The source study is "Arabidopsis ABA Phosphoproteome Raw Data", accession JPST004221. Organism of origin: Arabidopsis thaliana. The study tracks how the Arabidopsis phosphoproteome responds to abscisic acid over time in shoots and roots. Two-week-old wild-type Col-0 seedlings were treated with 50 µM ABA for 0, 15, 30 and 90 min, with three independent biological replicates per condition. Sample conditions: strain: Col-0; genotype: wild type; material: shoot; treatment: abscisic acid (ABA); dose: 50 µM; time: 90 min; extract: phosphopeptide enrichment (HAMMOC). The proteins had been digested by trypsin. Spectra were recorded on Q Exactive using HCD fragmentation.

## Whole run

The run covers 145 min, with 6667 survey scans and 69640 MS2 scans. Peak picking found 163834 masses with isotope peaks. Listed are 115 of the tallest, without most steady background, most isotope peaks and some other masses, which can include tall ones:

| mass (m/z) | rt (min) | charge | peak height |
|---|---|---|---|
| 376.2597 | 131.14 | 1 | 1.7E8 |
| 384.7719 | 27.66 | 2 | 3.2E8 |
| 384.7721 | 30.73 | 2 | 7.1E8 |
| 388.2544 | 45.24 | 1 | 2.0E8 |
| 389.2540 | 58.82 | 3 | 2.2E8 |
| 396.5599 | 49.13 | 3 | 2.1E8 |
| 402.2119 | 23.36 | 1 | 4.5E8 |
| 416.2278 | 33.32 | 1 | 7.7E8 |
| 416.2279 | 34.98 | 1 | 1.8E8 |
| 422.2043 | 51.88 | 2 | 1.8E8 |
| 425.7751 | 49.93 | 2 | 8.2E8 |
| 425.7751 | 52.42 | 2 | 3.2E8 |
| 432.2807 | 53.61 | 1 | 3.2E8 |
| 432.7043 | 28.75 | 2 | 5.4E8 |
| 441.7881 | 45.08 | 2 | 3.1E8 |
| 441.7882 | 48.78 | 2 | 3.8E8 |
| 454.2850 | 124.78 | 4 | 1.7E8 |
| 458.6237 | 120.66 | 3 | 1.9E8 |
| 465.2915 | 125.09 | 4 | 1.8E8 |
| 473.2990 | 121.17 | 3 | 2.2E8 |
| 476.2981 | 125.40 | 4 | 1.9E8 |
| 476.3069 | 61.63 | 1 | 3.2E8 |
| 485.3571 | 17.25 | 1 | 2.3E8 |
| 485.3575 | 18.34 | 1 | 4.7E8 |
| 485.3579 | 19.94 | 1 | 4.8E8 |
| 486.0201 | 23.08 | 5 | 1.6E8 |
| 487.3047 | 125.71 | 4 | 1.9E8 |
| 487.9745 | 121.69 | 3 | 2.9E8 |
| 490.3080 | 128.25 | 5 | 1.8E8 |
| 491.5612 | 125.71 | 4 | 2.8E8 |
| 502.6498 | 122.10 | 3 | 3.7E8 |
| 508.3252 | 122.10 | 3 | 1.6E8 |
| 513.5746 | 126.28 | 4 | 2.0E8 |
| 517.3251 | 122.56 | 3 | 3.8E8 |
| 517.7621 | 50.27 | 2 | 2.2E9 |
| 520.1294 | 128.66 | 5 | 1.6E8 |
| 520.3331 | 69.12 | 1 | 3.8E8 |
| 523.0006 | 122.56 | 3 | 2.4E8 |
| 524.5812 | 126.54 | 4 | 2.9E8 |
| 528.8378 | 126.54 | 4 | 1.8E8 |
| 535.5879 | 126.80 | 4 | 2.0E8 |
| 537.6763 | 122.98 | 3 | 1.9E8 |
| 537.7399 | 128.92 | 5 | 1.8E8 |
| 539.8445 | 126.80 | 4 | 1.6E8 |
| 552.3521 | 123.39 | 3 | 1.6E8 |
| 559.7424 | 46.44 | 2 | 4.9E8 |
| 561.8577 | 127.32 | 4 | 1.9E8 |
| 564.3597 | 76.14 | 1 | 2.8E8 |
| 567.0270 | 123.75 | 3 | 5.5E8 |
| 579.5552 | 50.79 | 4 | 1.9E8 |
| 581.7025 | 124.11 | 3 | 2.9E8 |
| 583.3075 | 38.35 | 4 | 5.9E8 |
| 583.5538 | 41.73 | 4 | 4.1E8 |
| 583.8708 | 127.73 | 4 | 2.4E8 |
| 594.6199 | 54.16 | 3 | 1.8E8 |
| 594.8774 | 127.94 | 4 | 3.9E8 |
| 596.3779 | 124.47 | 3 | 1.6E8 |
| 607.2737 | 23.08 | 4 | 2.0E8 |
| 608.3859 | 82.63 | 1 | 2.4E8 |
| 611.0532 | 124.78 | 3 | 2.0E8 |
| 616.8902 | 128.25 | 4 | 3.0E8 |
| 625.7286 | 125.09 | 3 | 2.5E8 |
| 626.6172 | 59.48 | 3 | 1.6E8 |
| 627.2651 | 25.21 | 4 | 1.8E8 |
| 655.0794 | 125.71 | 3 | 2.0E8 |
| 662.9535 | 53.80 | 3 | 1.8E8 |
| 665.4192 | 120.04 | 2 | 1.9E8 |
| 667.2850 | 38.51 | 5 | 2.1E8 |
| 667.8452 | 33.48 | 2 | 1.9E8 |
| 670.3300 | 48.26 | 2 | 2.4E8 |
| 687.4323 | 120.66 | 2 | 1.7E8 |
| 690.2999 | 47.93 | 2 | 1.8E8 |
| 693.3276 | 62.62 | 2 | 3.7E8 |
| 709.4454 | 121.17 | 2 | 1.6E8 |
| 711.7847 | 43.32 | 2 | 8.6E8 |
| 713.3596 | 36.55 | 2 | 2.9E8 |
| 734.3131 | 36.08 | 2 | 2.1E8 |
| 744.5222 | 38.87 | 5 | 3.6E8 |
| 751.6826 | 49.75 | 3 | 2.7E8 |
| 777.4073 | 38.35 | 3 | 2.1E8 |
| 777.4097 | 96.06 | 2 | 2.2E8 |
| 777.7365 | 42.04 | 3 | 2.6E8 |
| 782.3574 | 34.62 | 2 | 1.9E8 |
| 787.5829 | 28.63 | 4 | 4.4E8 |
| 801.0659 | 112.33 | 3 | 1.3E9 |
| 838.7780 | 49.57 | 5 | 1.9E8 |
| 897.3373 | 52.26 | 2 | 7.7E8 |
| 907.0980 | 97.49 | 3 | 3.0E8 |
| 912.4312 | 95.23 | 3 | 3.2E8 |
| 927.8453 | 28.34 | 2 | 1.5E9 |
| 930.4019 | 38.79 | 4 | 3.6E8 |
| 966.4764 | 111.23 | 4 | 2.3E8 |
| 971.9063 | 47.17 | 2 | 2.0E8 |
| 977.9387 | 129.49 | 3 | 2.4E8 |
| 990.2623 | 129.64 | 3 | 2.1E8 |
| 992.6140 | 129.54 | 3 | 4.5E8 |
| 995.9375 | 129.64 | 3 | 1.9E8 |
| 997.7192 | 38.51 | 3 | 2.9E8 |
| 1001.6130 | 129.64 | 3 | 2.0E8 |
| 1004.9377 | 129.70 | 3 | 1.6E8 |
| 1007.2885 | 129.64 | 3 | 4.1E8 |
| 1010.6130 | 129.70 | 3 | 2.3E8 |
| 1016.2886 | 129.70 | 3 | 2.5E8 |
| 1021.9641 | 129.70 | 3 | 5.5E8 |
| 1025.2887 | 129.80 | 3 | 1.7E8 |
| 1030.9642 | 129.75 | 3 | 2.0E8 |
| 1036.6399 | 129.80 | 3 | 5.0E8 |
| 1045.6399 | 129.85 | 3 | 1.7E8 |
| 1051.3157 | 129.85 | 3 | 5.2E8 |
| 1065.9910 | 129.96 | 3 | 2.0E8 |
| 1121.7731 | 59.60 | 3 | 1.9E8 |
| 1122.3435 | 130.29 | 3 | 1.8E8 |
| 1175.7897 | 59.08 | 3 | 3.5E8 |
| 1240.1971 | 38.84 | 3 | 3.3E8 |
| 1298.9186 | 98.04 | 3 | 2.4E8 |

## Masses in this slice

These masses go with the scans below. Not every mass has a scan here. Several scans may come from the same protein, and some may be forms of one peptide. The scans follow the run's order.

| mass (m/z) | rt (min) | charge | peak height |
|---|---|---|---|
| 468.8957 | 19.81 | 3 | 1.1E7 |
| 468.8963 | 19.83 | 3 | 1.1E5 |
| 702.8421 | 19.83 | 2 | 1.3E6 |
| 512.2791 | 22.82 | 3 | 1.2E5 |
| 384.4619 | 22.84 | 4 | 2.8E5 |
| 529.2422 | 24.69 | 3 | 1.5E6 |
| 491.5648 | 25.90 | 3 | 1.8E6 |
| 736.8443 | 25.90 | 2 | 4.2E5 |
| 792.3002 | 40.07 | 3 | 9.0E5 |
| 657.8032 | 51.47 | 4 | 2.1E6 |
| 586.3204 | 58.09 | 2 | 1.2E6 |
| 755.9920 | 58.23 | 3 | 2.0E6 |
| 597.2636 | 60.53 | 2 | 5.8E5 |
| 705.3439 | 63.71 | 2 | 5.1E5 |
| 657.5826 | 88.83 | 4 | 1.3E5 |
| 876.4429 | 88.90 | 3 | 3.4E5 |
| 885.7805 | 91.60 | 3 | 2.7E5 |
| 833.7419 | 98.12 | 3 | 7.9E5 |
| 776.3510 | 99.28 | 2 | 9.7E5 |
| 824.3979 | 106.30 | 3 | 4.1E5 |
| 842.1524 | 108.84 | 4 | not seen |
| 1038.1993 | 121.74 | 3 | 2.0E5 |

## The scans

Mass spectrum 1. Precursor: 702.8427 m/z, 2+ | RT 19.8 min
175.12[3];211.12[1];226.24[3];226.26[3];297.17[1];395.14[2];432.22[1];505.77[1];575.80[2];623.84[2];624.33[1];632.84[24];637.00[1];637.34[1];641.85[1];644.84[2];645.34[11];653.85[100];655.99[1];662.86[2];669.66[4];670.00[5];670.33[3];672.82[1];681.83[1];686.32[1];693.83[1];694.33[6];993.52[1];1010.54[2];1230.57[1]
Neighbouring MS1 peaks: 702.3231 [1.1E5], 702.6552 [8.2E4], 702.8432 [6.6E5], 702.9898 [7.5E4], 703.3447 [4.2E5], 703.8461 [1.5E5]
Assigned peaks: y(1) +R (175.12); y(3) +QE (432.22); y(8) (1010.54); y(8)++ (505.77); b(3) +ARS[Phospho] (395.14); b(10) (1230.57); y(8)-NH3 (993.52); b(2)-NH3 (211.12); b(3)-H3PO4 (297.17); precursor-H3PO4++ (653.85); precursor-H2O++ (693.83); precursor-NH3++ (694.33)
ID: ARS[Phospho]PPRVEQER
Certainty: 90%
From: ADP-ribosylation factor GTPase-activating protein AGD5 (AGD5, Q9FL69)

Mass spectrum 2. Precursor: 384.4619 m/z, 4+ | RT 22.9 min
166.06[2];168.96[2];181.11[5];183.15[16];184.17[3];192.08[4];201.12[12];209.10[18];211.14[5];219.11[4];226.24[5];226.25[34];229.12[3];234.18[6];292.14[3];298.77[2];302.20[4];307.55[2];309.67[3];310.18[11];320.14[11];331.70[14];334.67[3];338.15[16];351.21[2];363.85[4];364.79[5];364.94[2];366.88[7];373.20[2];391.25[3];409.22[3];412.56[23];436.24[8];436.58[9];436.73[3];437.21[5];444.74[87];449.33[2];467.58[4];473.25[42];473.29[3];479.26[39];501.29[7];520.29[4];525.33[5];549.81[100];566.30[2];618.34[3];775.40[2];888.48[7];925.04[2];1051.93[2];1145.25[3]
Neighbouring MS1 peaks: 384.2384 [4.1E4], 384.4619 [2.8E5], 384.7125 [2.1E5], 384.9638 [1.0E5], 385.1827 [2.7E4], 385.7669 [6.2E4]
Assigned peaks: y(4) (525.33); y(5)++ +H (331.70); y(7) +PE (888.48); y(7)++ (444.74); y(8)++ +I (501.29); y(9)++ +P (549.81); y(9)+++ (366.88); y(10)++ +H (618.34); y(10)+++ (412.56); y(10)++++ (309.67); y(12)+++ +EA (479.26); b(2) +VE (229.12); b(4) +AH (437.21); b(4)++ (219.11); a(2) (201.12); a(4) (409.22); int. AH-CO (181.11); int. PI-CO (183.15); int. AH (209.10); int. PI (211.14); int. EAH-H2O (320.14); int. EAH (338.15); int. PRP (351.21)
ID: VEAHPIPEHPRPR
Certainty: 99%
From: Geranylgeranyl diphosphate reductase, chloroplastic (CHLP, Q9CA67)

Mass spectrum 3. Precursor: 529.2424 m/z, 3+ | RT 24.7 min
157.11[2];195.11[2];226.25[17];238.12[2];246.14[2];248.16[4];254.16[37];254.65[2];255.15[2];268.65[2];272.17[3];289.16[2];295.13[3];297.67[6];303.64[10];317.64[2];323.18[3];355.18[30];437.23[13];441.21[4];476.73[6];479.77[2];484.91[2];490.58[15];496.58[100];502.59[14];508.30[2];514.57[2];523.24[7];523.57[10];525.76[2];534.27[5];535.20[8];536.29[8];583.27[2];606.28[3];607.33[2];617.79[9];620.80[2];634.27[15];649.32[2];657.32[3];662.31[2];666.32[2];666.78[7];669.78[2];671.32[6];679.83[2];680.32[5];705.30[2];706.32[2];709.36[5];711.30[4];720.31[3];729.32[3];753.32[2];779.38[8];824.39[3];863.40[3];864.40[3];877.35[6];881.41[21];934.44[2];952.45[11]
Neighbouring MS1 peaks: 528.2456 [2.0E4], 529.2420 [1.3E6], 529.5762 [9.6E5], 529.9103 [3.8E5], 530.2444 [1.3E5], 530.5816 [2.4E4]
Assigned peaks: y(5) (523.24); y(6) +E[Dehydrated] (634.27); y(6)++ (317.64); y(7) +A (705.30); b(7) (881.41); b(7)++ (441.21); b(8) +A (952.45); b(8)++ (476.73); b(13)++ (720.31); b(7)-H2O (863.40); b(13)-H2O++ (711.30); precursor-NH3+++ (523.57)
ID: M[Oxidation]VEFEKTAE[Dehydrated]SSSDK
Certainty: 25%
From: G-patch domain-containing protein (Q9FNN4), if the peptide is right

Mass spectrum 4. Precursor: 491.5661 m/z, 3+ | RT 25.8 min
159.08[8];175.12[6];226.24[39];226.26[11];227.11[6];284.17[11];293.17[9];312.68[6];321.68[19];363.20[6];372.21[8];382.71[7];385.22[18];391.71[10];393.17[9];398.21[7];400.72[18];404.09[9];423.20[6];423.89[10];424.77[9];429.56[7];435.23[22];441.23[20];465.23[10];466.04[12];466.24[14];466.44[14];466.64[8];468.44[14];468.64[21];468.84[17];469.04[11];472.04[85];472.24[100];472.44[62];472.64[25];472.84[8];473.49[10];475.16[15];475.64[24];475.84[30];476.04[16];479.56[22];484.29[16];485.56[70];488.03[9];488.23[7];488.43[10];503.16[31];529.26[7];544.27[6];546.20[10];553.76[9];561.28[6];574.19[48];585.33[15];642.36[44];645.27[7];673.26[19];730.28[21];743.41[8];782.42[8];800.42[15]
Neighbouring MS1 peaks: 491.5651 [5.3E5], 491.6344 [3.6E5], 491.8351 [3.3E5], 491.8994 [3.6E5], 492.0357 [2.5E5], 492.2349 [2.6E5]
Assigned peaks: y(2) +HK (284.17); y(3) +T (385.22); y(4) +V (484.29); y(5) +T (585.33); y(5)++ (293.17); y(6) +G (642.36); y(6)++ (321.68); y(7) +T (743.41); y(7)++ (372.21); y(8) +G (800.42); y(8)++ (400.72); y(13)+++ (441.23); b(3) +C[Trioxidation]DH (404.09); b(4) +V (503.16); b(5) +A (574.19); b(6) +V (673.26); b(7) +G (730.28); y(6)-H2O++ (312.68); y(7)-H2O++ (363.20); y(8)-H2O (782.42); y(8)-H2O++ (391.71); a(4) (475.16); a(5) (546.20); a(6) (645.27); precursor-H2O+++ (485.56); int. DHVA (423.20)
ID: C[Trioxidation]DHVAVGTGTVTHK
Certainty: 85%
From: Geranylgeranyl diphosphate reductase, chloroplastic (CHLP, Q9CA67)

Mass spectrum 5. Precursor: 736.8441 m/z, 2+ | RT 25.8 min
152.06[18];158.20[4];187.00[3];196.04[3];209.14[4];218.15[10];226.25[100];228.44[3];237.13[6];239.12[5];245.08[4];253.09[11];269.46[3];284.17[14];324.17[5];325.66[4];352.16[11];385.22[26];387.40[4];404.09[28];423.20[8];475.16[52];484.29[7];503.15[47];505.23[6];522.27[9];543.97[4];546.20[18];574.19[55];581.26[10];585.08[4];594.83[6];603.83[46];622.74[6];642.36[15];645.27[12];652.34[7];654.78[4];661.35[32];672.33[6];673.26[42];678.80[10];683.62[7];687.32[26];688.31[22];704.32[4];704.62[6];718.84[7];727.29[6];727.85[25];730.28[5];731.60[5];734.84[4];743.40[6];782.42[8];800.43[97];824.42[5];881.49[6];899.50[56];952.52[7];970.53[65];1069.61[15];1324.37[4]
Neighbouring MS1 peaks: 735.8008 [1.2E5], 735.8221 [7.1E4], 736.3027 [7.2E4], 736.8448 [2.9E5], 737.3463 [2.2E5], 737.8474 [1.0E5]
The same neutral mass as scan 4, in a different charge state and at about the same time. The peaks in common include scan 4's b(6), b(7), y(2), y(3), y(4), y(6), y(7) and y(8).
Assigned peaks: y(2) +HK (284.17); y(3) +T (385.22); y(4) +V (484.29); y(6) +GT (642.36); y(7) +T (743.40); y(8) +G (800.43); y(9) +V (899.50); y(10) +A (970.53); y(11) +V (1069.61); y(12)++ +H (603.83); y(13)++ +D (661.35); b(3) +C[Trioxidation]DH (404.09); b(4) +V (503.15); b(5) +A (574.19); b(6) +V (673.26); b(7) +G (730.28); y(8)-H2O (782.42); y(9)-H2O (881.49); y(10)-H2O (952.52); y(12)-H2O++ (594.83); y(13)-H2O++ (652.34); b(13)-H2O++ (654.78); a(4) (475.16); a(5) (546.20); a(6) (645.27); int. HV-CO (209.14); int. HV (237.13); int. TH (239.12); int. DH (253.09); int. DHV (352.16); int. DHVA (423.20)
ID: C[Trioxidation]DHVAVGTGTVTHK
Certainty: 90%
From: Geranylgeranyl diphosphate reductase, chloroplastic (CHLP, Q9CA67)

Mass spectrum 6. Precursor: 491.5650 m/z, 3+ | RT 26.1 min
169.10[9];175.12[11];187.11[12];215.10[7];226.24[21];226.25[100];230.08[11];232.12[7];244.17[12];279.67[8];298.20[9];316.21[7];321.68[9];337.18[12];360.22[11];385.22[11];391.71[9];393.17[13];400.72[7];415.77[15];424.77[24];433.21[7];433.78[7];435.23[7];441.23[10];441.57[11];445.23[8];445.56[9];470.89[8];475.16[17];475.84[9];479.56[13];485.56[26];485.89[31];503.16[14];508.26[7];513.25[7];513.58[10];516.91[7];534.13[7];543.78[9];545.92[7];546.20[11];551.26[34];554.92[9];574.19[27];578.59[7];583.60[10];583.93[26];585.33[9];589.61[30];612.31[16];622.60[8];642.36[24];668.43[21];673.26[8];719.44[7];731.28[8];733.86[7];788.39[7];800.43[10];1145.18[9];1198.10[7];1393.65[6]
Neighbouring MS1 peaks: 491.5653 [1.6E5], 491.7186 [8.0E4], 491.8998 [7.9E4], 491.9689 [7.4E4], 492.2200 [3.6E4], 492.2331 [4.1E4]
Assigned peaks: y(3) +THK (385.22); y(5) +TV (585.33); y(6) +G (642.36); y(6)++ (321.68); y(8) +GT (800.43); y(8)++ (400.72); y(13)+++ (441.23); b(4) (503.16); b(5) +A (574.19); b(6) +V (673.26); y(8)-H2O++ (391.71); a(4) (475.16); a(5) (546.20); precursor-H2O+++ (485.56); precursor-NH3+++ (485.89); y(13)+++ isotope (441.57)
ID: C[Trioxidation]DHVAVGTGTVTHK
Certainty: 35%
From: Geranylgeranyl diphosphate reductase, chloroplastic (CHLP, Q9CA67), if the peptide is right

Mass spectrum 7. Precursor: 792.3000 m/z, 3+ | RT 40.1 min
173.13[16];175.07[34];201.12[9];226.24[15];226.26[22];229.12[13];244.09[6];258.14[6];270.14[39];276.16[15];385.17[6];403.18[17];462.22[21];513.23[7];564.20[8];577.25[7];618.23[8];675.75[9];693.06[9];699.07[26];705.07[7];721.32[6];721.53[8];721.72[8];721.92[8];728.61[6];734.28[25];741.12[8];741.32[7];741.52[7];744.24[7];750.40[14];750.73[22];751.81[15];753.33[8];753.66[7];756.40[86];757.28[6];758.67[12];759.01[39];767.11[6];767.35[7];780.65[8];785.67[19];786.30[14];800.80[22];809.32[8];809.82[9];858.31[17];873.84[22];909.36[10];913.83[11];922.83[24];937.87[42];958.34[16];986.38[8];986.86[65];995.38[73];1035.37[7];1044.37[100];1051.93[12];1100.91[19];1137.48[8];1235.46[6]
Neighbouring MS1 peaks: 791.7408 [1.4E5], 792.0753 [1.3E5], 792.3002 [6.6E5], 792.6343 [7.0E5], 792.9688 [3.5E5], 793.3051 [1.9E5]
Assigned peaks: y(2) +EK (276.16); y(4) +GE (462.22); y(5) +D (577.25); y(6) +S[Phospho] (744.24); y(10) (1235.46); y(10)++ (618.23); y(11)++ +D (675.75); y(12)++ +Y (757.28); y(13)++ +S (800.80); y(14)++ +D (858.31); y(15)++ +E (922.83); y(16)++ +A (958.34); y(17)++ +G (986.86); y(18)++ +D (1044.37); y(19)++ +I (1100.91); y(19)+++ (734.28); b(2) +SS (175.07); b(4) +ID (403.18); y(2)-H2O (258.14); y(10)-H3PO4 (1137.48); y(13)-H3PO4++ (751.81); y(14)-H3PO4++ (809.32); y(15)-H3PO4++ (873.84); y(15)-H2O++ (913.83); y(16)-H3PO4++ (909.36); y(17)-H3PO4++ (937.87); y(18)-H3PO4++ (995.38); y(18)-H2O++ (1035.37); y(19)-H3PO4++ (1051.93); b(3)-H2O (270.14); b(4)-H2O (385.17); b(6)-H2O (513.23); precursor-H2O+++ (786.30); int. SI-CO (173.13); int. SI (201.12); int. ID (229.12); int. DGA (244.09); y(14)-H3PO4++ isotope (809.82)
ID: SSIDGAEDSYDGRYDS[Phospho]DGEEK
Certainty: 99%
From: hypothetical protein (AT9943_LOCUS2194, A0A7G2DZG2)

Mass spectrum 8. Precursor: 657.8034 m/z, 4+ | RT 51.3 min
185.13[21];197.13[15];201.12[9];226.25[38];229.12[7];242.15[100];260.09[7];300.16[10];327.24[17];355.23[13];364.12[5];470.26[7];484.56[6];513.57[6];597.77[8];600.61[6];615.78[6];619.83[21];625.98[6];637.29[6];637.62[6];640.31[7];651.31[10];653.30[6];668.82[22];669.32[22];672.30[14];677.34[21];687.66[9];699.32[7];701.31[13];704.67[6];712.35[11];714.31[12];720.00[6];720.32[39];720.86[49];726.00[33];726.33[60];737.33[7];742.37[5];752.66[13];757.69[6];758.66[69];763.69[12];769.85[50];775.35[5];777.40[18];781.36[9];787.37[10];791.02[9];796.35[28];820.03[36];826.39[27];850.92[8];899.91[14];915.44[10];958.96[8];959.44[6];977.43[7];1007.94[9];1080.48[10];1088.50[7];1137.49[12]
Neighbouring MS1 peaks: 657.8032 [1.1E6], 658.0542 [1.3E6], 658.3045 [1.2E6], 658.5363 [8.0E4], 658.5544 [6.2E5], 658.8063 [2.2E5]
Assigned peaks: y(10)++ (640.31); y(11)++ +G (668.82); y(12)++ +N[Deamidated] (726.33); y(12)+++ (484.56); y(13)++ +S (769.85); y(13)+++ (513.57); y(14)++ +I (826.39); y(15)++ +M[Oxidation] (899.91); y(17)++ +SE (1007.94); y(17)+++ (672.30); y(18)+++ +S (701.31); y(19)+++ +G (720.32); y(20)++ +D (1137.49); y(20)+++ (758.66); y(21)+++ +I (796.35); y(22)+++ +A (820.03); b(3) +GLA (242.15); b(4) +I (355.23); b(5) +D (470.26); b(10) (977.43); y(11)-H3PO4++ (619.83); y(12)-H3PO4++ (677.34); y(13)-H3PO4++ (720.86); y(14)-H3PO4++ (777.40); y(15)-H3PO4++ (850.92); y(16)-H3PO4++ (915.44); y(17)-H3PO4++ (958.96); y(20)-H3PO4++ (1088.50); a(4) (327.24); precursor-H2O++++ (653.30); int. LA (185.13); int. IS (201.12); int. ID (229.12); int. DGS (260.09); int. AID (300.16); int. SEM[Oxidation] (364.12); y(11)++ isotope (669.32)
ID: GLAIDGSSEM[Oxidation]ISN[Deamidated]GSGHRPQS[Phospho]FKR
Certainty: 80%
From: Uncharacterized protein (AN1_LOCUS11700, A0A654F3Y5), if the peptide is right

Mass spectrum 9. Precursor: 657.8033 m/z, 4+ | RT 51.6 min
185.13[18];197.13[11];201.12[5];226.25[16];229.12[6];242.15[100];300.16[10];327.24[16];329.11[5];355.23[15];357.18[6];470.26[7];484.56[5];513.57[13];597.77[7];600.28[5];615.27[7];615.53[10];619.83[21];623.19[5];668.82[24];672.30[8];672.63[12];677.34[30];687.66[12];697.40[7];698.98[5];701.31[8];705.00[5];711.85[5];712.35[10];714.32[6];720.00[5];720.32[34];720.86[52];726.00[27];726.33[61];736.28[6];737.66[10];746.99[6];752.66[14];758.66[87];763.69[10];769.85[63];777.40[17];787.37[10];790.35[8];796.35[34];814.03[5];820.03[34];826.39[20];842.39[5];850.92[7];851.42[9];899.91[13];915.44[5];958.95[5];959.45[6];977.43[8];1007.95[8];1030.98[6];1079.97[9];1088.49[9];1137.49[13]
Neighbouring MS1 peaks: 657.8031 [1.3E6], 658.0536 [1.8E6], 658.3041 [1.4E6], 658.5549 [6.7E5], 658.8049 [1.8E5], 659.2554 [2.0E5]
Assigned peaks: y(6) (842.39); y(11)++ (668.82); y(12)++ +N[Deamidated] (726.33); y(12)+++ (484.56); y(13)++ +S (769.85); y(13)+++ (513.57); y(14)++ +I (826.39); y(15)++ +M[Oxidation] (899.91); y(15)+++ (600.28); y(17)++ +SE (1007.95); y(17)+++ (672.30); y(18)+++ +S (701.31); y(19)++ +G (1079.97); y(19)+++ (720.32); y(20)++ +D (1137.49); y(20)+++ (758.66); y(21)+++ +I (796.35); y(22)+++ +A (820.03); y(22)++++ (615.27); b(3) +GLA (242.15); b(4) +I (355.23); b(5) +D (470.26); b(10) (977.43); y(11)-H3PO4++ (619.83); y(12)-H3PO4++ (677.34); y(13)-H3PO4++ (720.86); y(14)-H3PO4++ (777.40); y(15)-H3PO4++ (850.92); y(16)-H3PO4++ (915.44); y(17)-H3PO4++ (958.95); y(19)-H3PO4++ (1030.98); y(20)-H3PO4++ (1088.49); a(4) (327.24); int. LA (185.13); int. IS (201.12); int. ID (229.12); int. AID (300.16); int. AIDG (357.18); y(22)++++ isotope (615.53); y(17)+++ isotope (672.63); y(15)-H3PO4++ isotope (851.42); y(17)-H3PO4++ isotope (959.45)
ID: GLAIDGSSEM[Oxidation]ISN[Deamidated]GSGHRPQS[Phospho]FKR
Certainty: 75%
From: Uncharacterized protein (AN1_LOCUS11700, A0A654F3Y5), if the peptide is right

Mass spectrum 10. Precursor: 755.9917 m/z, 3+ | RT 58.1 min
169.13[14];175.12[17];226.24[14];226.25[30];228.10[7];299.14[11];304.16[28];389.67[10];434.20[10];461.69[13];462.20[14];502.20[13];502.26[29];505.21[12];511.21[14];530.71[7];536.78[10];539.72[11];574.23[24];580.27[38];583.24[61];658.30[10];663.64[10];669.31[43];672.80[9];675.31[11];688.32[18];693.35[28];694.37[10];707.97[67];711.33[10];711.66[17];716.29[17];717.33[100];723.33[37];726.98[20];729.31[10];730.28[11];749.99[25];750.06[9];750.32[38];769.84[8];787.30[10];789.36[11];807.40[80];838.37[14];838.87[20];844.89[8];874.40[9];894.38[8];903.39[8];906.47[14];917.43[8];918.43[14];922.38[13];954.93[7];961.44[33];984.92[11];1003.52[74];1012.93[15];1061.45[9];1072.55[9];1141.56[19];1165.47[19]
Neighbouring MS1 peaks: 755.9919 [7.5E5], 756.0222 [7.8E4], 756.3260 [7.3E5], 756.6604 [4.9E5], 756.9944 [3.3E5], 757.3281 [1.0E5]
Assigned peaks: y(1) +R (175.12); y(2) +E (304.16); y(4) +FE (580.27); y(5) +L (693.35); y(6) +N (807.40); y(7) +V (906.47); y(8) +P (1003.52); y(8)++ (502.26); y(11)++ +SSS[Phospho] (672.80); y(13)++ +GH (769.84); y(14)++ +H (838.37); y(17)++ +GYE (1012.93); y(18)++ +P (1061.45); y(18)+++ (707.97); y(19)+++ +G (726.98); b(4) (299.14); b(5) +Y (462.20); b(9) (922.38); b(9)++ (461.69); b(10)++ +S (505.21); b(14)++ (730.28); b(15)++ +N (787.30); y(9)-H3PO4 (1072.55); y(9)-H3PO4++ (536.78); b(11)-H2O++ (539.72); b(12)-H3PO4 (1165.47); b(12)-H3PO4++ (583.24); a(5) (434.20); a(9) (894.38); precursor-H3PO4+++ (723.33); precursor-H2O+++ (749.99); precursor-NH3+++ (750.32); y(14)++ isotope (838.87)
ID: SGPGYEHGHSSS[Phospho]PVNLFEER
Certainty: 80%
Other candidates: SGPGYEHGHSS[Phospho]SPVNLFEER 15%
The peaks do not settle the modification site.
From: ADP-ribosylation factor GTPase-activating protein AGD5 (AGD5, Q9FL69)

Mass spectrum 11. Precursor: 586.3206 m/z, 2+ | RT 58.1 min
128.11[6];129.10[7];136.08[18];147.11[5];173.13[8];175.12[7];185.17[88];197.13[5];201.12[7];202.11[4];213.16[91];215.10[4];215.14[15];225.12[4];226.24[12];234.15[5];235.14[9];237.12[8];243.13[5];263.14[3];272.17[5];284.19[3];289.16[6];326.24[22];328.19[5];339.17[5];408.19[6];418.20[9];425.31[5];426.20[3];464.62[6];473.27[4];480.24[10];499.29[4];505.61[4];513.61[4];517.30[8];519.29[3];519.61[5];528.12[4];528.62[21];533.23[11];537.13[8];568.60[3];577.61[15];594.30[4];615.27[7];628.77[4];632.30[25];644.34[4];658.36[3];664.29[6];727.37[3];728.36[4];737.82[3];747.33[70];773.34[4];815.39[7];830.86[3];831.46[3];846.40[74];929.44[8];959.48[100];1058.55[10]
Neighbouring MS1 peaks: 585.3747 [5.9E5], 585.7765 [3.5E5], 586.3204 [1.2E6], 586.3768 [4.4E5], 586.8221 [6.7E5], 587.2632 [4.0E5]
Assigned peaks: y(1) +R (175.12); y(2) +N (289.16); y(3) +E (418.20); y(4) +D (533.23); y(5) +V (632.30); y(6) +D (747.33); y(7) +V (846.40); y(8) +I (959.48); y(8)++ (480.24); y(9) +V (1058.55); b(2) +IV (213.16); b(3) +I (326.24); b(4) +V (425.31); y(5)-NH3 (615.27); a(2) (185.17); int. VD (215.10); int. IVD (328.19)
ID: IVIVDVDENR
Certainty: 99%
From: Sorbitol dehydrogenase (SDH, Q9FJ95)

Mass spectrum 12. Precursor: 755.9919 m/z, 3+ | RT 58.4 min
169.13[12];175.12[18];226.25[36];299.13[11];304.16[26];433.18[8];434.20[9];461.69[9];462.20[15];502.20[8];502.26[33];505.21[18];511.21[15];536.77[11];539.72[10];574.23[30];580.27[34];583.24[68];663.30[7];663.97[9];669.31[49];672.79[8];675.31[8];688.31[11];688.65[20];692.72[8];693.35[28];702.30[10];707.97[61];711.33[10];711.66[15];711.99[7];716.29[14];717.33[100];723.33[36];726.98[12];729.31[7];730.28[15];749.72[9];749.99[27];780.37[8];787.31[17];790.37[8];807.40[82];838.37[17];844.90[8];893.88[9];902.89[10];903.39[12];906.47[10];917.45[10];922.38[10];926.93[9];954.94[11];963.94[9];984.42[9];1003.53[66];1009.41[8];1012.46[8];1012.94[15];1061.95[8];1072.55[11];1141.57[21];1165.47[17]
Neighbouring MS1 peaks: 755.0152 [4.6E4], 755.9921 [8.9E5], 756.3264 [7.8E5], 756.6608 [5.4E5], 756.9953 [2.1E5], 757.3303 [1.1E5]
Assigned peaks: y(1) +R (175.12); y(2) +E (304.16); y(4) +FE (580.27); y(5) +L (693.35); y(6) +N (807.40); y(7) +V (906.47); y(8) +P (1003.53); y(8)++ (502.26); y(11)++ +SSS[Phospho] (672.79); y(14)++ +HGH (838.37); y(15)++ +E (902.89); y(16)++ +Y (984.42); y(17)++ +G (1012.94); y(18)+++ +P (707.97); y(19)+++ +G (726.98); b(4) (299.13); b(5) +Y (462.20); b(9) (922.38); b(9)++ (461.69); b(10) +S (1009.41); b(10)++ (505.21); b(14)++ (730.28); b(15)++ +N (787.31); y(6)-NH3 (790.37); y(9)-H3PO4 (1072.55); y(9)-H3PO4++ (536.77); y(15)-H2O++ (893.88); y(17)-H3PO4++ (963.94); y(18)-H3PO4++ (1012.46); b(11)-H2O++ (539.72); b(12)-H3PO4 (1165.47); b(12)-H3PO4++ (583.24); a(5) (434.20); precursor-H3PO4+++ (723.33); precursor-H2O+++ (749.99); y(15)++ isotope (903.39)
ID: SGPGYEHGHSSS[Phospho]PVNLFEER
Certainty: 75%
Other candidates: SGPGYEHGHSS[Phospho]SPVNLFEER 20%
The peaks do not settle the modification site.
From: ADP-ribosylation factor GTPase-activating protein AGD5 (AGD5, Q9FL69)

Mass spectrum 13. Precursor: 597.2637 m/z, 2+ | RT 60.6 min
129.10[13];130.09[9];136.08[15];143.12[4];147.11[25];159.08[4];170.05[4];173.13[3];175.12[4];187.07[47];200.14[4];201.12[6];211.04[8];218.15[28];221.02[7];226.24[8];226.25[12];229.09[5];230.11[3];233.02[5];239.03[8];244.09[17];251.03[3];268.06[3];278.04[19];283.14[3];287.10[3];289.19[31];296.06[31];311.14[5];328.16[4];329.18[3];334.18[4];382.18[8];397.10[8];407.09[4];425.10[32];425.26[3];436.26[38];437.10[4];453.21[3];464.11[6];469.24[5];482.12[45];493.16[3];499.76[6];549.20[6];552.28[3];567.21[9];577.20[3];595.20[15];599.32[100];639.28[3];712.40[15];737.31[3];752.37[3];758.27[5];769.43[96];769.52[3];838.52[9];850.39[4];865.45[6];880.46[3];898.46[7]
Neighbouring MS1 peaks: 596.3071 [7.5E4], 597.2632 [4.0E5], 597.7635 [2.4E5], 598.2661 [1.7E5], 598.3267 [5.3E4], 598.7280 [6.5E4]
Assigned peaks: y(1) +K (147.11); y(2) +A (218.15); y(3) +A (289.19); y(4) +F (436.26); y(5) +Y (599.32); y(6) +I (712.40); y(7) +G (769.43); y(8) +E (898.46); b(2) +C[Trioxidation]S (239.03); b(3) +G (296.06); b(4) +E (425.10); b(5) +G (482.12); b(6) +I (595.20); b(7) +Y (758.27); y(1)-H2O (129.10); y(1)-NH3 (130.09); y(2)-H2O (200.14); y(2)-NH3 (201.12); y(8)-H2O (880.46); y(9)-H2O++ (469.24); b(2)-H2O (221.02); b(3)-H2O (278.04); b(4)-H2O (407.09); b(5)-H2O (464.11); b(6)-H2O (577.20); a(2) (211.04); a(3) (268.06); a(4) (397.10); a(6) (567.21); int. GE-CO (159.08); int. GE (187.07); int. GEG (244.09); int. YF-CO (283.14); int. YF (311.14); int. GIY (334.18); int. YFA (382.18); int. YFAA (453.21); immonium Y (136.08)
ID: C[Trioxidation]SGEGIYFAAK
Certainty: 85%
From: Geranylgeranyl diphosphate reductase, chloroplastic (CHLP, Q9CA67)

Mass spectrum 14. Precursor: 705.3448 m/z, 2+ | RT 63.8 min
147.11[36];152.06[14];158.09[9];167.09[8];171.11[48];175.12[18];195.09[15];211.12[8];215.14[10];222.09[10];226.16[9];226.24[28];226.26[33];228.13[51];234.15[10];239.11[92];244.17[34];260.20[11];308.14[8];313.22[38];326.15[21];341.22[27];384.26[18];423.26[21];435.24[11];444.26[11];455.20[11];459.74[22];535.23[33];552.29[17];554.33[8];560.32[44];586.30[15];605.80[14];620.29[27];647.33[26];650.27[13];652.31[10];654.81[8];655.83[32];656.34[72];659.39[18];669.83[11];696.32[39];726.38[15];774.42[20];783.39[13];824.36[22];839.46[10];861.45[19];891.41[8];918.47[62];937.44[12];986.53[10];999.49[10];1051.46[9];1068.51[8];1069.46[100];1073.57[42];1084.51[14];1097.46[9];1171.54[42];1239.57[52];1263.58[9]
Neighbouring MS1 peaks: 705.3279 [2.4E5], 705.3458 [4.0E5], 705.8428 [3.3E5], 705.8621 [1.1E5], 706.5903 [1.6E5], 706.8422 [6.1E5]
Assigned peaks: y(1) +K (147.11); y(2) +L (260.20); y(3) +Y (423.26); y(4) +H (560.32); y(5) +V (659.39); y(6) +D (774.42); y(7) +S (861.45); y(8) +G (918.47); y(8)++ (459.74); y(9) +C[Trioxidation] (1069.46); y(9)++ (535.23); y(11) +GI (1239.57); y(11)++ (620.29); y(12)++ +V (669.83); b(2) +AV (171.11); b(3) +G (228.13); b(4) +I (341.22); b(12) (1263.58); y(9)-H2O (1051.46); a(4) (313.22)
ID: AVGIC[Trioxidation]GSDVHYLK
Certainty: 90%
From: Sorbitol dehydrogenase (SDH, Q9FJ95)

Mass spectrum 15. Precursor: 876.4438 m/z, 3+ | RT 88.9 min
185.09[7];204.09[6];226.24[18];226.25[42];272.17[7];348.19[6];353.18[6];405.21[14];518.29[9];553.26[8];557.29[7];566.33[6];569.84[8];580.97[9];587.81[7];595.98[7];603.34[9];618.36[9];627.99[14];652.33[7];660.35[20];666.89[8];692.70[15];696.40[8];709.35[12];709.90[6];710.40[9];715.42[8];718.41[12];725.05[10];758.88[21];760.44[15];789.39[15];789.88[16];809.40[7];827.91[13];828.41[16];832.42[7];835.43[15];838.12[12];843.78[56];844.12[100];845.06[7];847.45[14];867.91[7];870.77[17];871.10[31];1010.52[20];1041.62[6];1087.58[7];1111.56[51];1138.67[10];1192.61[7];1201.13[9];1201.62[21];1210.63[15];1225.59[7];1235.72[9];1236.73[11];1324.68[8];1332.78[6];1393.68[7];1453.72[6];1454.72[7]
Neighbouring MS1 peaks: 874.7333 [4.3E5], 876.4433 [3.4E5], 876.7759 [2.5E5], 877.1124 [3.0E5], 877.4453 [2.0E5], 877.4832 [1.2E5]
Assigned peaks: y(3) +SNK (348.19); y(4) +G (405.21); y(5) +L (518.29); y(7) +SL (718.41); y(8) +E (847.45); y(9) +Y (1010.52); y(10) +T (1111.56); y(11) +V (1210.63); y(12) +N (1324.68); y(13) +E (1453.72); b(10)++ (587.81); b(11)++ +E (652.33); b(12)++ +N (709.35); b(13)++ +V (758.88); b(14)++ +T (809.40); y(11)-H2O (1192.61); y(15)-NH3++ (832.42); y(22)-H3PO4++ (1201.13); b(11)-H3PO4++ (603.34); b(12)-H3PO4++ (660.35); precursor-H3PO4+++ (843.78); precursor-NH3+++ (870.77); precursor-H3PO4+++ isotope (844.12); precursor-NH3+++ isotope (871.10); y(13) isotope (1454.72)
ID: KS[Phospho]VGREPILNENVTYESLLGSNK
Certainty: 99%
From: Gag1-like clamp domain-containing protein (C24_LOCUS12792, A0A5S9XCP2)

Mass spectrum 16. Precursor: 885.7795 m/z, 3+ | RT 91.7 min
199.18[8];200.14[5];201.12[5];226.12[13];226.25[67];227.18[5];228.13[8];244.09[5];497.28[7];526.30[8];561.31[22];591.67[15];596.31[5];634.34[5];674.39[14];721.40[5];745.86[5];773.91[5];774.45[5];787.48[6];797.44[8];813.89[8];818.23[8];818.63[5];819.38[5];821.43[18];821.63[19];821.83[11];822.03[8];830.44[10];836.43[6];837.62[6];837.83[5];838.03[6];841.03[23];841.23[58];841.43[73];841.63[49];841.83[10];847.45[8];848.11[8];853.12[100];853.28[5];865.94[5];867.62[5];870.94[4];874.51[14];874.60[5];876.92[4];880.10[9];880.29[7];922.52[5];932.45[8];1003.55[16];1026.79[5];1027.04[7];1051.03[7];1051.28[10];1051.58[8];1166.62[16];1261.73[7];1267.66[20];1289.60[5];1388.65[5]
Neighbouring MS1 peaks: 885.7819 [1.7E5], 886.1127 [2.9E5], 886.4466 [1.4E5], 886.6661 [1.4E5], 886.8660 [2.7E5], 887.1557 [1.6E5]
Assigned peaks: y(5) (561.31); y(6) +L (674.39); y(7) +L (787.48); y(8) +S (874.51); y(9) +E (1003.55); y(10) +Y (1166.62); y(11) +T (1267.66); y(11)++ (634.34); b(7) (819.38); b(8) +L (932.45); b(11) +NEN (1289.60); b(12) +V (1388.65); b(3)-H3PO4 (226.12); b(7)-H3PO4 (721.40); b(11)-H3PO4++ (596.31); precursor-H3PO4+++ (853.12); precursor-NH3+++ (880.10)
ID: S[Phospho]VGREPILNENVTYESLLGSNKR
Certainty: 99%
From: Gag1-like clamp domain-containing protein (C24_LOCUS12792, A0A5S9XCP2)

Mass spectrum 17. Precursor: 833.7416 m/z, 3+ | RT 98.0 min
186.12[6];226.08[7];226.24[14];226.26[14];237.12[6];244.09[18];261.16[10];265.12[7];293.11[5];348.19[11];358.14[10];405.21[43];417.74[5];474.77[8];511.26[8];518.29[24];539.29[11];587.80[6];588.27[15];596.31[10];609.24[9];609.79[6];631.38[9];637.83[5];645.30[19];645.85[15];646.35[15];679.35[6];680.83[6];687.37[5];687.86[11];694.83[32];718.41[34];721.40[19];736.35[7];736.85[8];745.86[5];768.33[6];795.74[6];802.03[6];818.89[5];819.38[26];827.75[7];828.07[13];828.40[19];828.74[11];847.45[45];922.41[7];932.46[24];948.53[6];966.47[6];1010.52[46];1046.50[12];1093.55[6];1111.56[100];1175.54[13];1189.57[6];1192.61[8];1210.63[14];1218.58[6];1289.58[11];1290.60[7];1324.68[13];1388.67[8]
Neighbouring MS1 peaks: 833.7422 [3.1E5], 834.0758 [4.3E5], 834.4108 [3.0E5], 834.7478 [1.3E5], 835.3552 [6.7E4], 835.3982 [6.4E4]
Relative to scan 15, the neutral mass is about 128.11 Da lighter. The peaks in common include that scan's y(4), y(5), y(7), y(8), y(9), y(10), y(11) and y(12). Moved by the same mass, divided by the ion's charge: scan 15's b(11)++ to 588.27 (b(10)++ here), b(12)++ to 645.30 (b(11)++ here), b(13)++ to 694.83 (b(12)++ here).
Assigned peaks: y(2) +NK (261.16); y(3) +S (348.19); y(4) +G (405.21); y(5) +L (518.29); y(6) +L (631.38); y(7) +S (718.41); y(8) +E (847.45); y(9) +Y (1010.52); y(10) +T (1111.56); y(11) +V (1210.63); y(12) +N (1324.68); b(5) (609.24); b(7) +PI (819.38); b(8) +L (932.46); b(9) +N (1046.50); b(10) +E (1175.54); b(10)++ (588.27); b(11) +N (1289.58); b(11)++ (645.30); b(12) +V (1388.67); b(12)++ (694.83); y(10)-H2O (1093.55); y(11)-H2O (1192.61); b(5)-H3PO4 (511.26); b(7)-H3PO4 (721.40); b(8)-H3PO4++ (417.74); b(9)-H3PO4 (948.53); b(9)-H3PO4++ (474.77); b(10)-H3PO4++ (539.29); b(11)-H3PO4++ (596.31); b(13)-H2O++ (736.35); b(13)-NH3++ (736.85); precursor-H2O+++ (827.75); precursor-NH3+++ (828.07); int. NE-H2O (226.08); int. TY-CO (237.12); int. NE (244.09); int. TY (265.12); int. YE (293.11); int. NEN (358.14)
ID: S[Phospho]VGREPILNENVTYESLLGSNK
Certainty: 99%
From: Gag1-like clamp domain-containing protein (C24_LOCUS12792, A0A5S9XCP2)

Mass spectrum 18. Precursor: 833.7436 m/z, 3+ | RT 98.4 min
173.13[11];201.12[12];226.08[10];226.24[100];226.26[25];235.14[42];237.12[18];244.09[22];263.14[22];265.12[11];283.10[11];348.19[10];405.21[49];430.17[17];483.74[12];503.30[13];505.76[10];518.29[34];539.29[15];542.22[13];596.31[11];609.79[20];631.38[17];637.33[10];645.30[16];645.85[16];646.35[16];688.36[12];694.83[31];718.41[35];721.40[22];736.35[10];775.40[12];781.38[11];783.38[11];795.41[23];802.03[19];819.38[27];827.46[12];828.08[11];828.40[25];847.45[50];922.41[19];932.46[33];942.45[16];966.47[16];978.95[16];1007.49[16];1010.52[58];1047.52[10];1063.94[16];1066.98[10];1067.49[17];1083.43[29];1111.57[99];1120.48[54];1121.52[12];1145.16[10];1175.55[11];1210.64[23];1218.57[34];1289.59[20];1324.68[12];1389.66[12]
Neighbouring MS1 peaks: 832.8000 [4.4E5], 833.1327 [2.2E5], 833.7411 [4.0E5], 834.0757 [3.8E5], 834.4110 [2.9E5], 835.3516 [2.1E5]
Same precursor as scan 17 and at about the same time. The peaks in common include scan 17's y(5), y(6), y(7), y(8), y(9), y(10), y(11) and y(12).
Assigned peaks: y(3) +SNK (348.19); y(4) +G (405.21); y(5) +L (518.29); y(6) +L (631.38); y(7) +S (718.41); y(8) +E (847.45); y(9) +Y (1010.52); y(9)++ (505.76); y(10) +T (1111.57); y(11) +V (1210.64); y(12) +N (1324.68); b(7) (819.38); b(8) +L (932.46); b(10) +NE (1175.55); b(11) +N (1289.59); b(11)++ (645.30); b(12)++ +V (694.83); b(7)-H3PO4 (721.40); b(10)-H3PO4++ (539.29); b(11)-H3PO4++ (596.31); b(12)-H3PO4++ (645.85); b(13)-H2O++ (736.35); int. VT-CO (173.13); int. VT (201.12); int. NE-H2O (226.08); int. TY-CO (237.12); int. NE (244.09); int. TY (265.12); b(12)-H3PO4++ isotope (646.35)
ID: S[Phospho]VGREPILNENVTYESLLGSNK
Certainty: 99%
From: Gag1-like clamp domain-containing protein (C24_LOCUS12792, A0A5S9XCP2)

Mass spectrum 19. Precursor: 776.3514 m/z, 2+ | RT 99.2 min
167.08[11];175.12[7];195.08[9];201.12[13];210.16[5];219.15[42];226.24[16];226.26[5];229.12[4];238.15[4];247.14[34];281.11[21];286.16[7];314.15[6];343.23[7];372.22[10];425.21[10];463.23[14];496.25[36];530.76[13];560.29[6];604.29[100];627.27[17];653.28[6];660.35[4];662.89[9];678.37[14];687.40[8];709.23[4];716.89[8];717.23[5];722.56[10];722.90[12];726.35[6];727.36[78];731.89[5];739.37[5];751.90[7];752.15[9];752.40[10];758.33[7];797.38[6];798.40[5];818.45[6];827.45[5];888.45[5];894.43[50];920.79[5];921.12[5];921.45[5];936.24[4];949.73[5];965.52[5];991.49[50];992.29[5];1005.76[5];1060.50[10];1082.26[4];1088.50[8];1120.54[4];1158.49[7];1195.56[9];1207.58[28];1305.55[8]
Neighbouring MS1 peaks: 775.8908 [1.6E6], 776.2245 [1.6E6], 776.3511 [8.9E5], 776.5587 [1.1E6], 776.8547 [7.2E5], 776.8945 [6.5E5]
Assigned peaks: y(1) +R (175.12); y(3) +YS (425.21); y(5) +SD (627.27); y(6) +V (726.35); y(7) +A (797.38); y(8) +P (894.43); y(9) +P (991.49); y(9)++ (496.25); y(10) +S[Phospho] (1158.49); y(11) +F (1305.55); y(11)++ (653.28); b(2) +FV (247.14); y(10)-H3PO4 (1060.50); y(10)-H3PO4++ (530.76); y(11)-H3PO4 (1207.58); y(11)-H3PO4++ (604.29); b(4)-H3PO4 (463.23); b(5)-H3PO4 (560.29); b(8)-H3PO4 (827.45); a(2) (219.15); precursor-H3PO4++ (727.36)
ID: FVFS[Phospho]PPAVSDYSR
Certainty: 99%
From: Uncharacterized protein (AN1_LOCUS11700, A0A654F3Y5)

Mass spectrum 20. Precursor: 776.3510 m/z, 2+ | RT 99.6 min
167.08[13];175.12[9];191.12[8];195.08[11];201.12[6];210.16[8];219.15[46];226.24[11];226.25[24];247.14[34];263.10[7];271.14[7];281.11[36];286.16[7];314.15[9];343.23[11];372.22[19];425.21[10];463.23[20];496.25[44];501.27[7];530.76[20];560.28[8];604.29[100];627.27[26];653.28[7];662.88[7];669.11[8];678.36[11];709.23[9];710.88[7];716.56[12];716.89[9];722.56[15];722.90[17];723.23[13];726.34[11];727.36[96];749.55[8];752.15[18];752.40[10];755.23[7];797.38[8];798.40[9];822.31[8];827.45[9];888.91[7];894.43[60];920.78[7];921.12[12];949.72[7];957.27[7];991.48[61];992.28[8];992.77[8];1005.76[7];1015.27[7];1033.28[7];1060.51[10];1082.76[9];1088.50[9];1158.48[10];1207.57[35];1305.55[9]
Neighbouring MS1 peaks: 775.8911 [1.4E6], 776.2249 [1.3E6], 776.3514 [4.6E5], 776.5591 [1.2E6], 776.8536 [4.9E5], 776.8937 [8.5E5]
The same precursor as scan 19 and at about the same time. The peaks in common include that scan's y(6), y(7), y(8), y(9), y(9)++, y(10), y(11) and y(11)++.
Assigned peaks: y(1) +R (175.12); y(3) +YS (425.21); y(5) +SD (627.27); y(6) +V (726.34); y(7) +A (797.38); y(8) +P (894.43); y(9) +P (991.48); y(9)++ (496.25); y(10) +S[Phospho] (1158.48); y(11) +F (1305.55); y(11)++ (653.28); b(2) +FV (247.14); y(10)-H3PO4 (1060.51); y(10)-H3PO4++ (530.76); y(11)-H3PO4 (1207.57); y(11)-H3PO4++ (604.29); b(4)-H3PO4 (463.23); b(5)-H3PO4 (560.28); b(8)-H3PO4 (827.45); a(2) (219.15); precursor-H3PO4++ (727.36)
ID: FVFS[Phospho]PPAVSDYSR
Certainty: 99%
From: Uncharacterized protein (AN1_LOCUS11700, A0A654F3Y5)

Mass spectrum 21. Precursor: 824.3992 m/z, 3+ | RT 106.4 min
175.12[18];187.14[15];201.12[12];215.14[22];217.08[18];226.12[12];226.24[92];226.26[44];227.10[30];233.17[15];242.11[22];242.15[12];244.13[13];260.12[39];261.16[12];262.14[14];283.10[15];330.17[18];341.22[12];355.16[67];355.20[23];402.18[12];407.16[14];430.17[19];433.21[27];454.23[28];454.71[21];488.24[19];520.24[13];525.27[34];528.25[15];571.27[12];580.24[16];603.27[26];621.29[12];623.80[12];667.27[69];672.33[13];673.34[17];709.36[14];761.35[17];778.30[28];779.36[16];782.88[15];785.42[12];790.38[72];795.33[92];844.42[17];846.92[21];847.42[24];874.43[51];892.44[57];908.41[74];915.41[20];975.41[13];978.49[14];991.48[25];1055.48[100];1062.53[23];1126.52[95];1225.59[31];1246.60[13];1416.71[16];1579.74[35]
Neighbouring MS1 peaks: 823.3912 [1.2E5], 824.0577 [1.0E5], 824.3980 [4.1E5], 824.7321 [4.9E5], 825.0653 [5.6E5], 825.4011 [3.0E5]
Assigned peaks: y(2) +DK (262.14); y(4) +GN (433.21); y(5) +M[Oxidation] (580.24); y(6) +S (667.27); y(7) +Q (795.33); y(8) +I (908.41); y(8)++ (454.71); y(9) +F (1055.48); y(9)++ (528.25); y(10) +A (1126.52); y(11) +V (1225.59); y(14) +PEQ (1579.74); y(14)++ (790.38); y(15)++ +L (846.92); b(3) +SAT (260.12); b(5) +LD (488.24); b(7) +TW[Trp->Kynurenin] (779.36); b(8) +L (892.44); b(11) +PEQ (1246.60); b(13) +VA (1416.71); y(2)-H2O (244.13); y(6)-CH4SO (603.27); y(7)-NH3 (778.30); y(8)-CH4SO (844.42); y(9)-CH4SO (991.48); b(3)-H2O (242.11); b(4)-H2O (355.20); b(6)-H2O (571.27); b(7)-H2O (761.35); b(8)-H2O (874.43); int. TL-CO (187.14); int. TL (215.14); int. DT (217.08); int. PE (227.10); int. FI-CO (233.17); int. IQ (242.15); int. FI (261.16); int. TLD (330.17); int. PEQ (355.16); int. DTW[Trp->Kynurenin] (407.16); int. PEQV (454.23); int. LDTW[Trp->Kynurenin] (520.24); int. PEQVA (525.27); int. PEQVAF (672.33); y(15)++ isotope (847.42)
ID: SATLDTW[Trp->Kynurenin]LPEQVAFIQSM[Oxidation]GNDK
Certainty: 90%
From: ADP-ribosylation factor GTPase-activating protein AGD5 (AGD5, Q9FL69)

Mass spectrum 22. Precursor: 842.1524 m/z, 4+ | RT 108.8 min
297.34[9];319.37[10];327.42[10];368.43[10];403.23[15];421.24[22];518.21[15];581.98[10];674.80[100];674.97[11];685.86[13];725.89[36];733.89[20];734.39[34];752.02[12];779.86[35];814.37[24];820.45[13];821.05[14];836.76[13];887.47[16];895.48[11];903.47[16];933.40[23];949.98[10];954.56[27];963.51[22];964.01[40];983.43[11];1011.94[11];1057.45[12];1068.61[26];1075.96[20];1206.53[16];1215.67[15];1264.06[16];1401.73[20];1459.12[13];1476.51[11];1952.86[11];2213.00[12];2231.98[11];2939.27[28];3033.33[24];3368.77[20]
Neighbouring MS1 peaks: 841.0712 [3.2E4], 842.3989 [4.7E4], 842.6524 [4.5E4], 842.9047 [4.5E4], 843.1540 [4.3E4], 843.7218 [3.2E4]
Assigned peaks: y(3) +IDR (403.23); y(7)++ (421.24); y(8) +L (954.56); y(9) +N (1068.61); y(10) +F (1215.67); y(12) +GE (1401.73); b(12)++ (674.80); b(14)++ +PL (779.86); b(16)++ +C[Carbamidomethyl]M[Oxidation] (933.40); b(19)++ +VGE (1075.96); b(21)++ +FN (1206.53); int. PLC[Carbamidomethyl]M[Oxidation] (518.21)
ID: KM[Oxidation]DNC[Carbamidomethyl]KPC[Carbamidomethyl]GGAIPLC[Carbamidomethyl]M[Oxidation]VGEFNLPLDIIDR
Certainty: 90%
From: Geranylgeranyl diphosphate reductase, chloroplastic (CHLP, Q9CA67)

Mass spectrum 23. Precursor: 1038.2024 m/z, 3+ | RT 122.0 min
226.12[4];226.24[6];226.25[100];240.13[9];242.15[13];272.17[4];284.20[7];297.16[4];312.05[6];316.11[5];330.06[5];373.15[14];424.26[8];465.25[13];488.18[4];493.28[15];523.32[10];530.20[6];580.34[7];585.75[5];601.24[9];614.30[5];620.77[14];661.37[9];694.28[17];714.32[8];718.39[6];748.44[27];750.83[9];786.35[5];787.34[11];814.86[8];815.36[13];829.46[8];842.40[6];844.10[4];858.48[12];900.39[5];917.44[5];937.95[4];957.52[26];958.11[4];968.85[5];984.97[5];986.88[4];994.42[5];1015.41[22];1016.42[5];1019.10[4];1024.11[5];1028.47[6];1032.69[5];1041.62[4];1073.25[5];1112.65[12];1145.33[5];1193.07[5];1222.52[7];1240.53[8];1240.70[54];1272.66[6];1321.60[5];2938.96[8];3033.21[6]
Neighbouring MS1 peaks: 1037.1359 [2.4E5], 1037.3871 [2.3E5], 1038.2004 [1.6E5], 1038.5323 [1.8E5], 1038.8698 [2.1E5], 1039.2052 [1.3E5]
Assigned peaks: y(9) (858.48); y(13) (1272.66); b(3) +ALV (284.20); b(6) +PAA (523.32); b(7) +G (580.34); b(9) +PA (748.44); b(12) +PPV (1041.62); b(13) +A (1112.65); b(14) +Q (1240.70); int. AGP (226.12); int. PAA (240.13); int. LAG (242.15); int. AQP (297.16); int. PGAM[Oxidation] (373.15); int. PAALA (424.26); int. PAAGPA (465.25); int. PPVAQ (493.28); int. PPS[Phospho]PA (530.20); int. PPS[Phospho]PAA (601.24)
ID: ALVPAAGPAPPVAQPPS[Phospho]PAALADDPGAM[Oxidation]LAGLL
Certainty: 90%
From: AP-2 complex subunit alpha-1 (ALPHA-ADR, Q8LPL6)

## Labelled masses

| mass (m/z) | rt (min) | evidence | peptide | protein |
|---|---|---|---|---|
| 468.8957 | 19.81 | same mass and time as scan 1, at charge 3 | ARS[Phospho]PPRVEQER | AGD5 |
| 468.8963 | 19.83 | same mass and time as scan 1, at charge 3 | ARS[Phospho]PPRVEQER | AGD5 |
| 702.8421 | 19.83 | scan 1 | ARS[Phospho]PPRVEQER | AGD5 |
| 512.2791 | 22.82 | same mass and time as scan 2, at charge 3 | VEAHPIPEHPRPR | CHLP |
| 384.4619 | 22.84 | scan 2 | VEAHPIPEHPRPR | CHLP |
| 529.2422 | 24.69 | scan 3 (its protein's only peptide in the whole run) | M[Oxidation]VEFEKTAE[Dehydrated]SSSDK (only a guess) | G-patch domain-containing protein (Q9FNN4), if the peptide is right (rests on one peptide) |
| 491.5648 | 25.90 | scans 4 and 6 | C[Trioxidation]DHVAVGTGTVTHK | CHLP |
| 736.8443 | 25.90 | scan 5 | C[Trioxidation]DHVAVGTGTVTHK | CHLP |
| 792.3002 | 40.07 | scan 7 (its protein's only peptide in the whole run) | SSIDGAEDSYDGRYDS[Phospho]DGEEK | hypothetical protein (A0A7G2DZG2) (rests on one peptide) |
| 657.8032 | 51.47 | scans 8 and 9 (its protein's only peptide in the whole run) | GLAIDGSSEM[Oxidation]ISN[Deamidated]GSGHRPQS[Phospho]FKR (uncertain) | Uncharacterized protein (A0A654F3Y5), if the peptide is right (rests on one peptide) |
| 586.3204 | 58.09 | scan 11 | IVIVDVDENR | SDH |
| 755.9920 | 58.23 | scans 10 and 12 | SGPGYEHGHSSS[Phospho]PVNLFEER (site uncertain) | AGD5 |
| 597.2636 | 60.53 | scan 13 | C[Trioxidation]SGEGIYFAAK | CHLP |
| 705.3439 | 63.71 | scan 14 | AVGIC[Trioxidation]GSDVHYLK | SDH |
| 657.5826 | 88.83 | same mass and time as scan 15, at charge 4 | KS[Phospho]VGREPILNENVTYESLLGSNK | Gag1-like clamp domain-containing protein (A0A5S9XCP2) |
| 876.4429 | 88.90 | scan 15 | KS[Phospho]VGREPILNENVTYESLLGSNK | Gag1-like clamp domain-containing protein (A0A5S9XCP2) |
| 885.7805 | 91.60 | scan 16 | S[Phospho]VGREPILNENVTYESLLGSNKR | Gag1-like clamp domain-containing protein (A0A5S9XCP2) |
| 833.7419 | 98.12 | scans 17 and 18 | S[Phospho]VGREPILNENVTYESLLGSNK | Gag1-like clamp domain-containing protein (A0A5S9XCP2) |
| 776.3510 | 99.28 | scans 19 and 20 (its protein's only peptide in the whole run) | FVFS[Phospho]PPAVSDYSR | Uncharacterized protein (A0A654F3Y5) (rests on one peptide) |
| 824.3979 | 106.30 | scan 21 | SATLDTW[Trp->Kynurenin]LPEQVAFIQSM[Oxidation]GNDK | AGD5 |
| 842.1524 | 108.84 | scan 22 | KM[Oxidation]DNC[Carbamidomethyl]KPC[Carbamidomethyl]GGAIPLC[Carbamidomethyl]M[Oxidation]VGEFNLPLDIIDR | CHLP |
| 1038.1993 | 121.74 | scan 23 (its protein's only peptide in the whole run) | ALVPAAGPAPPVAQPPS[Phospho]PAALADDPGAM[Oxidation]LAGLL | ALPHA-ADR (rests on one peptide) |

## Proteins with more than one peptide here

- Scans 1, 10, 12 and 21: 3 peptides of ADP-ribosylation factor GTPase-activating protein AGD5 (AGD5, Q9FL69). These scans cover residues 70-91, 129-139 and 146-165 of its 483 residues.
- Scans 2, 4, 5, 13 and 22: 4 peptides of Geranylgeranyl diphosphate reductase, chloroplastic (CHLP, Q9CA67). These scans cover residues 87-115, 271-284, 310-322 and 341-351 of its 467 residues. Scan 6 may belong here too.
- Scans 11 and 14: 2 peptides of Sorbitol dehydrogenase (SDH, Q9FJ95). These scans cover residues 50-62 and 209-218 of its 364 residues.
- Scans 15, 16, 17 and 18: 3 peptides of Gag1-like clamp domain-containing protein (C24_LOCUS12792, A0A5S9XCP2). These scans cover residues 122-145 of its 170 residues.